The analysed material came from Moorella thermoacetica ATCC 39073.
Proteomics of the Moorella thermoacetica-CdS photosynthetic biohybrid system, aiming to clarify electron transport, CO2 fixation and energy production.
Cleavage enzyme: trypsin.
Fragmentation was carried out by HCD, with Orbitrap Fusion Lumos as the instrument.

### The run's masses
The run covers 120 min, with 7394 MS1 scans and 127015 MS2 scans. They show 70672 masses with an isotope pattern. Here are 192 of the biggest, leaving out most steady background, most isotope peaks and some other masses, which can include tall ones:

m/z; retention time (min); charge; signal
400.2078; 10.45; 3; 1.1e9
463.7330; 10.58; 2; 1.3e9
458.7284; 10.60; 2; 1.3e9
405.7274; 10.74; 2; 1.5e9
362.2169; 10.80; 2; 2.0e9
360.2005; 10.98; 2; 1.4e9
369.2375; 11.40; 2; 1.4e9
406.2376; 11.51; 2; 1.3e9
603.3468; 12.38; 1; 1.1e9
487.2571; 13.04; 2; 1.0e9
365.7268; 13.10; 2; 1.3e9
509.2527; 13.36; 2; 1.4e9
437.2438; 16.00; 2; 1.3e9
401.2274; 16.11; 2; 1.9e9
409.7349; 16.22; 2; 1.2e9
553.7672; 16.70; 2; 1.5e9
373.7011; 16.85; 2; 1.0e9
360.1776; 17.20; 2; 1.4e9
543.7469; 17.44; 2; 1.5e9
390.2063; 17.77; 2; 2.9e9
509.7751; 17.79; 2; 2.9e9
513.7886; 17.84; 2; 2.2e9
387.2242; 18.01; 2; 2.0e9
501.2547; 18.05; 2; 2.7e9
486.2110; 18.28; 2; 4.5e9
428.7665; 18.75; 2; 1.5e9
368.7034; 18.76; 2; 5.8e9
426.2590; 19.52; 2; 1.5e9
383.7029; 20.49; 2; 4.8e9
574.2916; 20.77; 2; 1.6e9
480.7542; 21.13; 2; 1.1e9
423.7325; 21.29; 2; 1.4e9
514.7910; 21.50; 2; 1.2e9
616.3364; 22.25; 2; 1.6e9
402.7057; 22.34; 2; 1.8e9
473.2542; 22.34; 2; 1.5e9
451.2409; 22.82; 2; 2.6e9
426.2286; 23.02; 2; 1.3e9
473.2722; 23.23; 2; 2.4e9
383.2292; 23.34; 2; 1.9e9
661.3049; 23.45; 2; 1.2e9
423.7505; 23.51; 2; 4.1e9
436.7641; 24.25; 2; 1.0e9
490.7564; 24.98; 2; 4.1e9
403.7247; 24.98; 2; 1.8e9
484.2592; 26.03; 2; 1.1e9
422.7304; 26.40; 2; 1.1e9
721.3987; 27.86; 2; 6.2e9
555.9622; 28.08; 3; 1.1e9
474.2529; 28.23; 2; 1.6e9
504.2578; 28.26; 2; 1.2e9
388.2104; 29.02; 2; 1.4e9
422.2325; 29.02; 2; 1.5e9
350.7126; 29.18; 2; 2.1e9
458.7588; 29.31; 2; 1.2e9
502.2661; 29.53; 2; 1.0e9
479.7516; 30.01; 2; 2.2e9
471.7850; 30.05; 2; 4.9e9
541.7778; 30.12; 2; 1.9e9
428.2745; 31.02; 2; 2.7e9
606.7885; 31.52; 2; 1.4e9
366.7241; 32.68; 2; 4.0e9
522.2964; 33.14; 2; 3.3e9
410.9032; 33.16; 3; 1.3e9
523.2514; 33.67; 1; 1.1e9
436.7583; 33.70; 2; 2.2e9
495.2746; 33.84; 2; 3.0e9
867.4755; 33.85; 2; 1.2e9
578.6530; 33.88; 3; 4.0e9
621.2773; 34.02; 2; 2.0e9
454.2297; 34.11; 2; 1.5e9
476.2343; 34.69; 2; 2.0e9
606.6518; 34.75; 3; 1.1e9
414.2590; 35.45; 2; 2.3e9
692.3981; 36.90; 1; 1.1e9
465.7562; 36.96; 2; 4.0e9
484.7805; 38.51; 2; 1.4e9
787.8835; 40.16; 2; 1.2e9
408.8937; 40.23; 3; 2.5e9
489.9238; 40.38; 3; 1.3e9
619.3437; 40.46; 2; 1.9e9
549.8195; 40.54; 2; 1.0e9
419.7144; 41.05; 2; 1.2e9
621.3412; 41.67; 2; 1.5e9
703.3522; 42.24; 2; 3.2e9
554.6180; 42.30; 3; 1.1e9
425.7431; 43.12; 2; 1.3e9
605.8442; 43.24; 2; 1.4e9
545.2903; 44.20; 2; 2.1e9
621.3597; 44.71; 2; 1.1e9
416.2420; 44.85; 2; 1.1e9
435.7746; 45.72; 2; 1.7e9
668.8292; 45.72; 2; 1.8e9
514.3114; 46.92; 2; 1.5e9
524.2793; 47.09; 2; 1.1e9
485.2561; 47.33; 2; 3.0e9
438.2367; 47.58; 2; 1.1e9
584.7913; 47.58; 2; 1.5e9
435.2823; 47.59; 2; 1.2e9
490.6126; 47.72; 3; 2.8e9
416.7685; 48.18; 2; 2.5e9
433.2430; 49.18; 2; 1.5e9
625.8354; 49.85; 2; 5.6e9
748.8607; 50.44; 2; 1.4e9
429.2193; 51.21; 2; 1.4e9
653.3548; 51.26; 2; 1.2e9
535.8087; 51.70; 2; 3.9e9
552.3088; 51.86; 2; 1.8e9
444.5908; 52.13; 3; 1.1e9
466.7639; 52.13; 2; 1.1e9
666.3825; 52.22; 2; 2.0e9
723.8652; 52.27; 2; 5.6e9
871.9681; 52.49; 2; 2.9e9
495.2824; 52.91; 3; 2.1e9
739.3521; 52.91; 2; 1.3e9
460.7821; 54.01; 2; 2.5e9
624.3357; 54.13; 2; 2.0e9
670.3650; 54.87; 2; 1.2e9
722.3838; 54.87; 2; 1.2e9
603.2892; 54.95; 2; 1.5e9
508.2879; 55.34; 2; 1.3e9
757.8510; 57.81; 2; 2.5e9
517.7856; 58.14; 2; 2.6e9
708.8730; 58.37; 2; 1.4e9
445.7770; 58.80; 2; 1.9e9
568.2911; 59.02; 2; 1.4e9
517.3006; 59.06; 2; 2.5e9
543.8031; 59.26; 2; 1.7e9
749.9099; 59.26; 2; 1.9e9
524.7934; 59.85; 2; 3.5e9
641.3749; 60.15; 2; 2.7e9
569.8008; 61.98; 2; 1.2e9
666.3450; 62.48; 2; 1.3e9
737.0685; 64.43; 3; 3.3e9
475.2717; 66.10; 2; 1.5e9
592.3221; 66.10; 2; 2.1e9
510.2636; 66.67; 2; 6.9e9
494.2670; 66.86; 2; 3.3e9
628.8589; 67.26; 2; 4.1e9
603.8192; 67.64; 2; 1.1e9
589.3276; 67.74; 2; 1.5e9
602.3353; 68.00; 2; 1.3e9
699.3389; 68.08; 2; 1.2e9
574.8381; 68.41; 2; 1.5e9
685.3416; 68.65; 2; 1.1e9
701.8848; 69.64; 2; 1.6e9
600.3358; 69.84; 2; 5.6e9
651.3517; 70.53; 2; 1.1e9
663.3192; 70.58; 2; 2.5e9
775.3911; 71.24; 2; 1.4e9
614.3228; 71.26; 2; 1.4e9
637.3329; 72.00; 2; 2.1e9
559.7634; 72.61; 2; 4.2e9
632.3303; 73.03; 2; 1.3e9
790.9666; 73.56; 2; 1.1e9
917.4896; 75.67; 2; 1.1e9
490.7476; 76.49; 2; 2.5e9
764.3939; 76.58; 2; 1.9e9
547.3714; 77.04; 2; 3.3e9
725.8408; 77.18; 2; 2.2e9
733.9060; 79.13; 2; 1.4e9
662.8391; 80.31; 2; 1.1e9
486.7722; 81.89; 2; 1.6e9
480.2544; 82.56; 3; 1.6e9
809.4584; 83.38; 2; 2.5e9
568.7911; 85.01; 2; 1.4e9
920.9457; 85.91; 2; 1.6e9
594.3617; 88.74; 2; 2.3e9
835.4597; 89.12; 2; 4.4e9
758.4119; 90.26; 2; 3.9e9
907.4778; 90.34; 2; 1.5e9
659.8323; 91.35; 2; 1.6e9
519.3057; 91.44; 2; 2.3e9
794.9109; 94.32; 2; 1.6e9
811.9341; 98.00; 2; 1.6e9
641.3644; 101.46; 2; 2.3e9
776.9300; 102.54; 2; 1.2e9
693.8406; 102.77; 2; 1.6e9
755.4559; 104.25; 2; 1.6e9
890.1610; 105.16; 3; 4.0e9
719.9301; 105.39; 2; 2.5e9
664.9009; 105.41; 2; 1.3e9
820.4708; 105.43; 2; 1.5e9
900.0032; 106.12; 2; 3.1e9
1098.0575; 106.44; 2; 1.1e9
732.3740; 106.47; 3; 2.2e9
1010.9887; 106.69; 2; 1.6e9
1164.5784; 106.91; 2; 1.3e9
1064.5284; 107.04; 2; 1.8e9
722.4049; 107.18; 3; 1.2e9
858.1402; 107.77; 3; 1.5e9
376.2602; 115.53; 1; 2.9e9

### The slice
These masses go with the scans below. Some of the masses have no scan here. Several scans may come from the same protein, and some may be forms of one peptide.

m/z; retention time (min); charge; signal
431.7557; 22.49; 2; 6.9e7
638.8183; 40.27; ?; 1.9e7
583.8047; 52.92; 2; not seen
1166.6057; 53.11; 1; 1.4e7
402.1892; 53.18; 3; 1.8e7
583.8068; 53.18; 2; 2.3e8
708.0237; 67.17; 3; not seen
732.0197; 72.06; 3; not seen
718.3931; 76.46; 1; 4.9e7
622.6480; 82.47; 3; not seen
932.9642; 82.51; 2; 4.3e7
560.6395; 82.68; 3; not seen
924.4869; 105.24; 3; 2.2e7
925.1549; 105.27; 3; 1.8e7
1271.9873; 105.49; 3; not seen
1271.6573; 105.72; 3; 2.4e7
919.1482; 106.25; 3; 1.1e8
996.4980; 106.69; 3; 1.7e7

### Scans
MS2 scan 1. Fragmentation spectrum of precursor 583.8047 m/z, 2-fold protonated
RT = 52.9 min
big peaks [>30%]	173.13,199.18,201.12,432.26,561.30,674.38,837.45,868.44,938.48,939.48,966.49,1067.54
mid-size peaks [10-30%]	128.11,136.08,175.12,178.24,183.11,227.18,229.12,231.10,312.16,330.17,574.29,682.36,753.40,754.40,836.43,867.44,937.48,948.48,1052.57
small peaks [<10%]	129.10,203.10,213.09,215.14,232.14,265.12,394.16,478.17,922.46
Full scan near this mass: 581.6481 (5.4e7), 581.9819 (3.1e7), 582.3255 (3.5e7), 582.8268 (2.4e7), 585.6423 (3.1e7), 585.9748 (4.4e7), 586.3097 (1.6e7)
Best candidate: VTEYLESIGR
Confidence in the match: 99%
Not ruled out: none found
Protein: Leucine--tRNA ligase (leuS, Q2RKZ1)
Interpreted peaks: 136.08 Imm-Y, 173.13 a(2), 175.12 y(1), 183.11 b(2)-H2O, 201.12 b(2), 203.10 int. TE-CO, 213.09 int. TE-H2O, 231.10 int. TE, 232.14 y(2), 312.16 b(3)-H2O, 330.17 b(3), 394.16 int. TEY, 432.26 y(4), 561.30 y(5), 674.38 y(6), 837.45 y(7), 948.48 y(8)-H2O, 966.49 y(8), 1067.54 y(9)

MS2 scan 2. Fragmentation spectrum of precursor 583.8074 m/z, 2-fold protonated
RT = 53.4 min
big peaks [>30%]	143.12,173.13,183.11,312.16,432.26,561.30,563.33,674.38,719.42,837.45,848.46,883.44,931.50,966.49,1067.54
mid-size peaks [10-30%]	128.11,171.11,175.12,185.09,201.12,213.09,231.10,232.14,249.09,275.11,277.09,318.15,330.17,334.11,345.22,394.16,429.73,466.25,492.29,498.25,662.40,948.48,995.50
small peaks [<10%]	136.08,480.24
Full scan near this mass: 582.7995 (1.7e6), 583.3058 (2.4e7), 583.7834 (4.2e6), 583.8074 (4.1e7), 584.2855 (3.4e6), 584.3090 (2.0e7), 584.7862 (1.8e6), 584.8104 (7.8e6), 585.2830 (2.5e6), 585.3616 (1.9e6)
Same precursor as scan 1. Shared peaks include that scan's y(1), y(2), y(4), y(5), y(6), y(7), y(8) and y(9).
Best candidate: VTEYLESIGR
Confidence in the match: 99%
Not ruled out: none found
Protein: Leucine--tRNA ligase (leuS, Q2RKZ1)
Interpreted peaks: 136.08 Imm-Y, 173.13 a(2), 175.12 y(1), 183.11 b(2)-H2O, 201.12 b(2), 213.09 int. TE-H2O, 231.10 int. TE, 232.14 y(2), 312.16 b(3)-H2O, 330.17 b(3), 345.22 y(3), 394.16 int. TEY, 432.26 y(4), 561.30 y(5), 674.38 y(6), 837.45 y(7), 948.48 y(8)-H2O, 966.49 y(8), 1067.54 y(9)
Probably mixed in: AVM[Oxidation]EGVAFGLR/2 at m/z 583.31, with 171.11 b(2), 318.15 b(3), 492.29 y(4), 563.33 y(5), 662.40 y(6), 719.42 y(7), 848.46 y(8), 995.50 y(9)

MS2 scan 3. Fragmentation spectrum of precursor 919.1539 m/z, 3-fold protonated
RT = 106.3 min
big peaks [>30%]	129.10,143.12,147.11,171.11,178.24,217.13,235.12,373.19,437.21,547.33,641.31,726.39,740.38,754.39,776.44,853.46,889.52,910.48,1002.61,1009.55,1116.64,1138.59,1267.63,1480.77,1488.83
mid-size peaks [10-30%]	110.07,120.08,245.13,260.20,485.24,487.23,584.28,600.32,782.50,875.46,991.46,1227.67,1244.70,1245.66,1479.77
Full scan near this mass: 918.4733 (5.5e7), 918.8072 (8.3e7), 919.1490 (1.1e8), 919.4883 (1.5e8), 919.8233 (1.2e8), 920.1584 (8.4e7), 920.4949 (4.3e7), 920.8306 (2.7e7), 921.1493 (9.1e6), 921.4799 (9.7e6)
Best candidate: ALHDFGLVGVEEPFQNLLTQGMVLK
Confidence in the match: 99%
Not ruled out: none found
Protein: Leucine--tRNA ligase (leuS, Q2RKZ1)
Interpreted peaks: 110.07 Imm-H, 120.08 Imm-F, 129.10 y(1)-H2O, 143.12 int. GL-CO, 147.11 y(1), 171.11 int. GL, 217.13 int. PF-CO, 245.13 int. PF, 260.20 y(2), 373.19 int. PFQ, 437.21 b(4), 487.23 int. PFQN, 547.33 y(5), 584.28 b(5), 600.32 int. PFQNL, 641.31 b(6), 726.39 a(7), 754.39 b(7), 776.44 y(7), 853.46 b(8), 889.52 y(8), 910.48 b(9), 1002.61 y(9), 1009.55 b(10), 1116.64 y(10), 1138.59 b(11), 1227.67 y(11)-NH3, 1244.70 y(11), 1267.63 b(12), 1488.83 y(13)

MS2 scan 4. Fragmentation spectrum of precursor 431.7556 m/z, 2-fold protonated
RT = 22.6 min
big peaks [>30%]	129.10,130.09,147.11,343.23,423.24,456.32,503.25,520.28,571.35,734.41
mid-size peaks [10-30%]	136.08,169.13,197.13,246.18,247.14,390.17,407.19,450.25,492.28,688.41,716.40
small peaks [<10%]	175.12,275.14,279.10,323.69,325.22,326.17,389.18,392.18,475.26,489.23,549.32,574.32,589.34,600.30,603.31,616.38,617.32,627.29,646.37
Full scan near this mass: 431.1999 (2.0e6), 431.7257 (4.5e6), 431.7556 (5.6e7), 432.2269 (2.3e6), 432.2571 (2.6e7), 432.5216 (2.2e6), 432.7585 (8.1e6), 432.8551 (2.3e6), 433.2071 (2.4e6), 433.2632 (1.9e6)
Best candidate: KYDLPVK
Confidence in the match: 99%
Not ruled out: none found
Protein: Leucine--tRNA ligase (leuS, Q2RKZ1)
Interpreted peaks: 129.10 y(1)-H2O, 130.09 y(1)-NH3, 136.08 Imm-Y, 147.11 y(1), 169.13 int. PV-CO, 197.13 int. PV, 246.18 y(2), 275.14 b(2)-NH3, 279.10 int. YD, 325.22 y(3)-H2O, 326.17 int. DLP, 343.23 y(3), 389.18 b(3)-H2O, 390.17 b(3)-NH3, 392.18 int. YDL, 407.19 b(3), 423.24 parent-NH3++, 456.32 y(4), 489.23 int. YDLP, 492.28 a(4), 503.25 b(4)-NH3, 520.28 b(4), 571.35 y(5), 600.30 b(5)-NH3, 688.41 a(6), 716.40 b(6), 734.41 y(6)

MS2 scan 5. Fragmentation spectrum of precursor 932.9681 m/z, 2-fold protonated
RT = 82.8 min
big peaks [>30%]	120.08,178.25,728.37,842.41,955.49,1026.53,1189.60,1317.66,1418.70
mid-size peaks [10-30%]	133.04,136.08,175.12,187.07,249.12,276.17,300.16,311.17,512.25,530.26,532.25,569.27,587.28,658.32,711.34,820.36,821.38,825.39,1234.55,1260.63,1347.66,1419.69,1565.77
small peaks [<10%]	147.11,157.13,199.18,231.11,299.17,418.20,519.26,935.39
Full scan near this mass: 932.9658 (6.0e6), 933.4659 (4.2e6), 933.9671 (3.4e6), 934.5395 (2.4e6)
Best candidate: EGLFTGAYAINPVNNER
Confidence in the match: 99%
Not ruled out: none found
Protein: Leucine--tRNA ligase (leuS, Q2RKZ1)
Interpreted peaks: 120.08 Imm-F, 136.08 Imm-Y, 175.12 y(1), 187.07 b(2), 231.11 int. FT-H2O, 249.12 int. FT, 300.16 b(3), 311.17 int. NPV, 418.20 y(3), 530.26 b(5)-H2O, 532.25 y(4), 587.28 b(6)-H2O, 658.32 b(7)-H2O, 711.34 y(6)-NH3, 728.37 y(6), 821.38 b(8)-H2O, 825.39 y(7)-NH3, 842.41 y(7), 955.49 y(8), 1026.53 y(9), 1189.60 y(10), 1260.63 y(11), 1317.66 y(12), 1418.70 y(13), 1565.77 y(14)

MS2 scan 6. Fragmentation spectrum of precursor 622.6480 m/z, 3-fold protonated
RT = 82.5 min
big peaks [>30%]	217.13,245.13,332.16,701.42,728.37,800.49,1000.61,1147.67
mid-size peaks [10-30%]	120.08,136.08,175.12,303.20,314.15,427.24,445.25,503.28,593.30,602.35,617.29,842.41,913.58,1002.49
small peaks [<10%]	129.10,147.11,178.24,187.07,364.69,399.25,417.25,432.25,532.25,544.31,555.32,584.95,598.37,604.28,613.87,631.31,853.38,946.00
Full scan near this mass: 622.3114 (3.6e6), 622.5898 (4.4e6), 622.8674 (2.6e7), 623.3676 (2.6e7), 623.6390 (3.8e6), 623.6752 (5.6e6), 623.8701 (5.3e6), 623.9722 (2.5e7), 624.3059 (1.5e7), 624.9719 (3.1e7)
Best candidate: EGLFTGAYAINPVNNER picked at isotope +1
Confidence in the match: 90%
Not ruled out: none found
Protein: Leucine--tRNA ligase (leuS, Q2RKZ1)
Interpreted peaks: 120.08 Imm-F, 136.08 Imm-Y, 175.12 y(1), 187.07 b(2), 364.69 y(6)++, 532.25 y(4), 631.31 y(5), 728.37 y(6), 842.41 y(7)

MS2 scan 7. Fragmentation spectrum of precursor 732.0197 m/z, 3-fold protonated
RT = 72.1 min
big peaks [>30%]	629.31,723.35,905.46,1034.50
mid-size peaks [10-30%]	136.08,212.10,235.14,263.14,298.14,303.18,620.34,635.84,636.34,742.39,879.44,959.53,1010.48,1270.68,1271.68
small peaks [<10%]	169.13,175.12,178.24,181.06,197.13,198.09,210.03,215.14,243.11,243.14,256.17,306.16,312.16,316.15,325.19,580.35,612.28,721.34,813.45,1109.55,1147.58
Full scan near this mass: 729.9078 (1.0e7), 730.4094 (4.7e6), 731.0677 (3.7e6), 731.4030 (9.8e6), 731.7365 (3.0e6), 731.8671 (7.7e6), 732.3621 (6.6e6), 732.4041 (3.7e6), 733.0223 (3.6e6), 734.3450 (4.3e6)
Best candidate: YVLMEYGTGAVMGVPAHDQR
Confidence in the match: 90%
Not ruled out: none found
Protein: Leucine--tRNA ligase (leuS, Q2RKZ1)
Interpreted peaks: 136.08 Imm-Y, 175.12 y(1), 235.14 a(2), 263.14 b(2), 303.18 y(2), 325.19 int. GVPA, 723.35 y(6), 879.44 y(8), 1010.48 y(9), 1109.55 y(10)

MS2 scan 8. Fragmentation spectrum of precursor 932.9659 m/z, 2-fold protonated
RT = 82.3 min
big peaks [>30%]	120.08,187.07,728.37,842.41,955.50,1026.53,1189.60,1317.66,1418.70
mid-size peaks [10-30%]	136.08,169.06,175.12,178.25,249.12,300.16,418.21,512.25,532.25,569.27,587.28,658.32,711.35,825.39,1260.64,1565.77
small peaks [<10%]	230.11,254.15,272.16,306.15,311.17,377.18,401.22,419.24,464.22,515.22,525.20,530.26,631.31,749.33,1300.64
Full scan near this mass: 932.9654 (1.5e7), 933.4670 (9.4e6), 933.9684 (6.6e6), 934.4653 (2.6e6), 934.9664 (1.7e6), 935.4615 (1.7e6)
The same precursor as scan 5 and at about the same time. Shared peaks include scan 5's y(7), y(8), y(9), y(10), y(11), y(12), y(13) and y(14).
Best candidate: EGLFTGAYAINPVNNER
Confidence in the match: 99%
Not ruled out: none found
Protein: Leucine--tRNA ligase (leuS, Q2RKZ1)
Interpreted peaks: 120.08 Imm-F, 136.08 Imm-Y, 169.06 b(2)-H2O, 175.12 y(1), 187.07 b(2), 230.11 int. TGA, 249.12 int. FT, 272.16 a(3), 300.16 b(3), 306.15 int. FTG, 311.17 int. NPV, 377.18 int. FTGA, 418.21 y(3), 515.22 y(4)-NH3, 530.26 b(5)-H2O, 532.25 y(4), 587.28 b(6)-H2O, 631.31 y(5), 658.32 b(7)-H2O, 711.35 y(6)-NH3, 728.37 y(6), 825.39 y(7)-NH3, 842.41 y(7), 955.50 y(8), 1026.53 y(9), 1189.60 y(10), 1260.64 y(11), 1300.64 y(12)-NH3, 1317.66 y(12), 1418.70 y(13), 1565.77 y(14)

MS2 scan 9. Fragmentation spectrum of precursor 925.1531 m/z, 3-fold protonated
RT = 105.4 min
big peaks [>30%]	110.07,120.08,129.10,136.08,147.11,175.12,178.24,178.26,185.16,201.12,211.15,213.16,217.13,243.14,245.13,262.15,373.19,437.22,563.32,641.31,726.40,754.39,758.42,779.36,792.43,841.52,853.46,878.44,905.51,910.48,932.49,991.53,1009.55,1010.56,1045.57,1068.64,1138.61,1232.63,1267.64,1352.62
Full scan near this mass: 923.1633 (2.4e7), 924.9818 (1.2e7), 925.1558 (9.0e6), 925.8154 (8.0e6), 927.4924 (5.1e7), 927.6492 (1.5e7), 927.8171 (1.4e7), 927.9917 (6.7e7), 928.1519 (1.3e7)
Best candidate: ALHDFGLVGVEEPFQNLLTQGM[Oxidation]VLK picked at isotope +2
Confidence in the match: 75%
Not ruled out: ALHDFGLVGVEEPFQN[Deamidated]LLTQGM[Oxidation]VLK picked at isotope +1 - 15%; ALHDFGLVGVEEPFQ[Deamidated]NLLTQGM[Oxidation]VLK picked at isotope +1 - 5%
A deamidated peptide is hard to tell from a heavier isotope of the unmodified one.
Protein: Leucine--tRNA ligase (leuS, Q2RKZ1)
Interpreted peaks (first sequence): 110.07 Imm-H, 120.08 Imm-F, 129.10 y(1)-H2O, 147.11 y(1), 373.19 int. PFQ, 437.22 b(4), 563.32 y(5), 641.31 b(6), 726.40 a(7), 754.39 b(7), 792.43 y(7), 841.52 y(8)-CH4SO, 853.46 b(8), 905.51 y(8), 910.48 b(9), 991.53 b(10)-H2O, 1009.55 b(10), 1138.61 b(11), 1267.64 b(12)

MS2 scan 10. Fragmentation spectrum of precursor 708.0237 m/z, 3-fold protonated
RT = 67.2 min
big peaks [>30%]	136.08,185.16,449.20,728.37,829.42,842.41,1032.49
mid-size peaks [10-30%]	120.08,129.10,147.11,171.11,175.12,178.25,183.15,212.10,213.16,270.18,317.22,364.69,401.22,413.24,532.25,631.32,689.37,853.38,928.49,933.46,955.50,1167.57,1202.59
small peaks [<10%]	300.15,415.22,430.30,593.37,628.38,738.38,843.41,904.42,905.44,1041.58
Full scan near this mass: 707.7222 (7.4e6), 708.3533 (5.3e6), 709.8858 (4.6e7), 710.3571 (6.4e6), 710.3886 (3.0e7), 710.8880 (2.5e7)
Relative to scan 5, this peptide measures about 257.13 Da heavier. Recurring here: scan 5's y(1), y(4), y(6), y(7) and y(8).
Best candidate: EKEGLFTGAYAINPVNNER
Confidence in the match: 90%
Not ruled out: none found
Protein: Leucine--tRNA ligase (leuS, Q2RKZ1)
Interpreted peaks: 120.08 Imm-F, 136.08 Imm-Y, 171.11 int. GL, 175.12 y(1), 212.10 int. NP, 300.15 int. EGL, 364.69 y(6)++, 532.25 y(4), 631.32 y(5), 728.37 y(6), 842.41 y(7), 933.46 b(9), 955.50 y(8), 1167.57 b(11)

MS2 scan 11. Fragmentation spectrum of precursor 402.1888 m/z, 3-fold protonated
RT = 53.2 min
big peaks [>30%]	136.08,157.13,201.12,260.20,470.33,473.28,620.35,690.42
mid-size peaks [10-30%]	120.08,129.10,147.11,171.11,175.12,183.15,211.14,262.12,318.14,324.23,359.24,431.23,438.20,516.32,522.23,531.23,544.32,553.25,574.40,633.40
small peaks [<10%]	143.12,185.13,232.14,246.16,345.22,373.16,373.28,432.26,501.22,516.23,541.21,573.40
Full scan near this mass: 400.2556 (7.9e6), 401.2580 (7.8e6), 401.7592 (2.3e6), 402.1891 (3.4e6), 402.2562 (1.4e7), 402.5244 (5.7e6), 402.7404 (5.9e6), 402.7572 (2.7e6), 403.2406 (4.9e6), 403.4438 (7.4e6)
Against scan 2, the neutral mass is about 37.94 Da heavier. The peaks in common include that scan's b(2), y(1), y(2), y(3) and y(4).
Best candidate: VTEYLESIGR, carrying a calcium ion in place of two protons (+37.947 Da) at an undetermined site
Confidence in the match: 90%
Not ruled out: none found
Protein: Leucine--tRNA ligase (leuS, Q2RKZ1)
Interpreted peaks: 136.08 Imm-Y, 175.12 y(1), 201.12 b(2), 232.14 y(2), 345.22 y(3), 432.26 y(4), 438.20 y(7)++, 553.25 y(9)++

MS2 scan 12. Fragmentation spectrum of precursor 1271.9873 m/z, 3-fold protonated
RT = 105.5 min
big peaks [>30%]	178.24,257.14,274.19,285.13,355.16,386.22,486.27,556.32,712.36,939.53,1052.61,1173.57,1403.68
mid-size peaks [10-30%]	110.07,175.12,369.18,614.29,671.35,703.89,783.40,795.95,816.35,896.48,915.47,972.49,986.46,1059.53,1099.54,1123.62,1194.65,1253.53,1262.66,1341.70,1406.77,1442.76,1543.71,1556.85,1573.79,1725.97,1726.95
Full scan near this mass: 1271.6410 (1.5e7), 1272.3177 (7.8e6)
Best candidate: VVIRPASSELPAGELAAAYVEDGIMVNSGPFN[Deamidated]GLPNR picked at isotope +2
Confidence in the match: 90%
Not ruled out: none found
Protein: Leucine--tRNA ligase (leuS, Q2RKZ1)
Interpreted peaks: 175.12 y(1), 274.19 b(5)-H2O++, 355.16 int. PAGE, 369.18 y(3)-NH3, 386.22 y(3), 556.32 y(5), 671.35 y(6), 703.89 b(14)++, 795.95 b(16)++, 915.47 y(8), 939.53 b(9), 972.49 y(9), 1052.61 b(10), 1059.53 y(10), 1173.57 y(11), 1403.68 y(13), 1406.77 b(14), 1573.79 y(15)

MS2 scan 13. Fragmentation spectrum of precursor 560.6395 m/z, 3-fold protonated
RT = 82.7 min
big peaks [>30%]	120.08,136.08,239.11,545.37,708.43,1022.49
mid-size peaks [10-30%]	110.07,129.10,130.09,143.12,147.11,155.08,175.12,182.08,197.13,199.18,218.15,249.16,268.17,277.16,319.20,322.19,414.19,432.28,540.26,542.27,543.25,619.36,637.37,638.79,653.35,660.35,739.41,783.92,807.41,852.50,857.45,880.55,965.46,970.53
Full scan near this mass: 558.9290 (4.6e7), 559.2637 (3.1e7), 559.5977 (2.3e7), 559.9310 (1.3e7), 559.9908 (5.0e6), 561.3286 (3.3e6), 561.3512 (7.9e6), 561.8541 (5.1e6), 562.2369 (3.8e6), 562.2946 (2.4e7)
Best candidate: IGGVEHAILHLMYAR
Confidence in the match: 70%
Not ruled out: none found
Protein: Leucine--tRNA ligase (leuS, Q2RKZ1), if the peptide is right
Interpreted peaks: 110.07 Imm-H, 136.08 Imm-Y, 143.12 a(2), 175.12 y(1), 322.19 int. HAI, 540.26 y(4), 653.35 y(5), 783.92 y(14)++

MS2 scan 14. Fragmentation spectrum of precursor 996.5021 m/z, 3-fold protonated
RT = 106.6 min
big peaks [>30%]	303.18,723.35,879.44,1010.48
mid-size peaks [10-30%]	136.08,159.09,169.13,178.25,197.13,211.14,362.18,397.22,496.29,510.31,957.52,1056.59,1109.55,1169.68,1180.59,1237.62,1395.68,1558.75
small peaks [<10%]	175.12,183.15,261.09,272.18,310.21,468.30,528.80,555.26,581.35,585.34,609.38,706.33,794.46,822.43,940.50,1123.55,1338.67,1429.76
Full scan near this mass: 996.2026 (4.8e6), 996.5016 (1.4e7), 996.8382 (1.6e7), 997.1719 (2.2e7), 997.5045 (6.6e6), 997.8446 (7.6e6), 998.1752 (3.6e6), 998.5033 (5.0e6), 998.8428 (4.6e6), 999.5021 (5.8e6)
Relative to scan 7, the neutral mass is about 793.45 Da heavier. Shared peaks include that scan's y(1), y(2), y(6), y(8), y(9) and y(10). Moved by the same mass: scan 7's b(2) to 1056.59 (b(9) here).
Best candidate: VPIWIANYVLMEYGTGAVMGVPAHDQR
Confidence in the match: 98%
Not ruled out: none found
Protein: Leucine--tRNA ligase (leuS, Q2RKZ1)
Interpreted peaks: 136.08 Imm-Y, 159.09 Imm-W, 169.13 a(2), 175.12 y(1), 183.15 int. PI-CO, 197.13 b(2), 211.14 int. PI, 261.09 int. ME, 303.18 y(2), 310.21 b(3), 362.18 y(6)++, 397.22 int. PIW, 468.30 a(4), 496.29 b(4), 510.31 int. PIWI, 555.26 y(4), 581.35 int. PIWIA, 609.38 b(5), 706.33 y(6)-NH3, 723.35 y(6), 794.46 b(7), 822.43 y(7), 879.44 y(8), 940.50 b(8)-NH3, 957.52 b(8), 1010.48 y(9), 1056.59 b(9), 1109.55 y(10), 1169.68 b(10), 1180.59 y(11), 1237.62 y(12), 1338.67 y(13), 1395.68 y(14), 1429.76 b(12), 1558.75 y(15)

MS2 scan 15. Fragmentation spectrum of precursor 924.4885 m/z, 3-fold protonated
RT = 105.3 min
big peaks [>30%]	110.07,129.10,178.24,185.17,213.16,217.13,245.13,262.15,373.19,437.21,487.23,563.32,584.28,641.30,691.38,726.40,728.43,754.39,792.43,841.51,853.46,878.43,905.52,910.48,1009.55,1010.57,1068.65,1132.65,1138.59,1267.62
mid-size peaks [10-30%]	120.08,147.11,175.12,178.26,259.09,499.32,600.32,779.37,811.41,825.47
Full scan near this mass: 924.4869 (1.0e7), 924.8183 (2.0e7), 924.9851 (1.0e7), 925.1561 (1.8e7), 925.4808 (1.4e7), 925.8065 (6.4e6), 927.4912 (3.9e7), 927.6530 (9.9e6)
Compared with scan 3, this peptide measures about 16.00 Da heavier. Shared peaks include scan 3's b(6), b(7), b(8), b(9), b(10), b(11), b(12) and y(1). Moved by the same mass: that scan's y(5) to 563.32, y(7) to 792.43, y(8) to 905.52, y(10) to 1132.65.
Best candidate: ALHDFGLVGVEEPFQNLLTQGM[Oxidation]VLK
Confidence in the match: 99%
Not ruled out: none found
Protein: Leucine--tRNA ligase (leuS, Q2RKZ1)
Interpreted peaks: 110.07 Imm-H, 120.08 Imm-F, 129.10 y(1)-H2O, 147.11 y(1), 185.17 int. LV-CO, 213.16 int. LV, 217.13 int. PF-CO, 245.13 int. PF, 259.09 int. EE, 373.19 int. PFQ, 437.21 b(4), 487.23 int. PFQN, 499.32 y(5)-CH4SO, 563.32 y(5), 584.28 b(5), 600.32 int. PFQNL, 641.30 b(6), 691.38 y(6), 726.40 a(7), 728.43 y(7)-CH4SO, 754.39 b(7), 792.43 y(7), 811.41 b(15)-H2O++, 841.51 y(8)-CH4SO, 853.46 b(8), 905.52 y(8), 910.48 b(9), 1009.55 b(10), 1068.65 y(10)-CH4SO, 1132.65 y(10), 1138.59 b(11), 1267.62 b(12)

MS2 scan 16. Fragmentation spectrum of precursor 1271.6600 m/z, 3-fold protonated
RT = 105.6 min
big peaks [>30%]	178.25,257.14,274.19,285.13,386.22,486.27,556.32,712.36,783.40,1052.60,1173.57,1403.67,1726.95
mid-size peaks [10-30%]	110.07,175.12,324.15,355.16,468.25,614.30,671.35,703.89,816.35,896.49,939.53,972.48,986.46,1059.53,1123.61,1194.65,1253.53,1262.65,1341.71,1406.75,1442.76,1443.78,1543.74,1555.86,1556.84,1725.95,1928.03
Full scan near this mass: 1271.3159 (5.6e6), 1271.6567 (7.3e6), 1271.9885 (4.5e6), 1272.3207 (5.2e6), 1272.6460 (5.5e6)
Best candidate: VVIRPASSELPAGELAAAYVEDGIMVNSGPFN[Deamidated]GLPNR picked at isotope +1
Confidence in the match: 90%
Not ruled out: none found
Protein: Leucine--tRNA ligase (leuS, Q2RKZ1)
Interpreted peaks: 175.12 y(1), 274.19 b(5)-H2O++, 355.16 int. PAGE, 386.22 y(3), 468.25 int. PAGEL, 556.32 y(5), 671.35 y(6), 703.89 b(14)++, 939.53 b(9), 972.48 y(9), 1052.60 b(10), 1059.53 y(10), 1173.57 y(11), 1403.67 y(13), 1406.75 b(14)

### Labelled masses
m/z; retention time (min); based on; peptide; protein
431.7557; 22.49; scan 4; KYDLPVK; leuS
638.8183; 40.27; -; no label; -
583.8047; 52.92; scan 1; VTEYLESIGR; leuS
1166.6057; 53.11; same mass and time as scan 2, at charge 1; VTEYLESIGR; leuS
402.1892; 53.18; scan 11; VTEYLESIGR and a calcium ion in place of two protons (+37.947 Da), position not fixed by the fragments; leuS
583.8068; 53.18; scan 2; VTEYLESIGR; leuS
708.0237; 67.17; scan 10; EKEGLFTGAYAINPVNNER; leuS
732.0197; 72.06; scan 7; YVLMEYGTGAVMGVPAHDQR; leuS
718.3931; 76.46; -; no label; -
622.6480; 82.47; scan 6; EGLFTGAYAINPVNNER picked at isotope +1; leuS
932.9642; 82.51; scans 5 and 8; EGLFTGAYAINPVNNER; leuS
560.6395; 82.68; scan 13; IGGVEHAILHLMYAR (uncertain); leuS, if the peptide is right
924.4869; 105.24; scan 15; ALHDFGLVGVEEPFQNLLTQGM[Oxidation]VLK; leuS
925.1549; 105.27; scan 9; ALHDFGLVGVEEPFQNLLTQGM[Oxidation]VLK picked at isotope +2 (uncertain); leuS
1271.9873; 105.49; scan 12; VVIRPASSELPAGELAAAYVEDGIMVNSGPFN[Deamidated]GLPNR picked at isotope +2; leuS
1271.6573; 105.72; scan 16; VVIRPASSELPAGELAAAYVEDGIMVNSGPFN[Deamidated]GLPNR picked at isotope +1; leuS
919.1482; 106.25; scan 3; ALHDFGLVGVEEPFQNLLTQGMVLK; leuS
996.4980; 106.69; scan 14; VPIWIANYVLMEYGTGAVMGVPAHDQR; leuS

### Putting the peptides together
- Scans 1, 2, 3, 4, 5, 6, 7, 8, 9, 10, 11, 12, 14, 15 and 16: 8 peptides of Leucine--tRNA ligase (leuS, Q2RKZ1). These scans cover residues 302-347, 354-397, 403-412 and 554-578 of its 829 residues. Scan 13 may belong here too.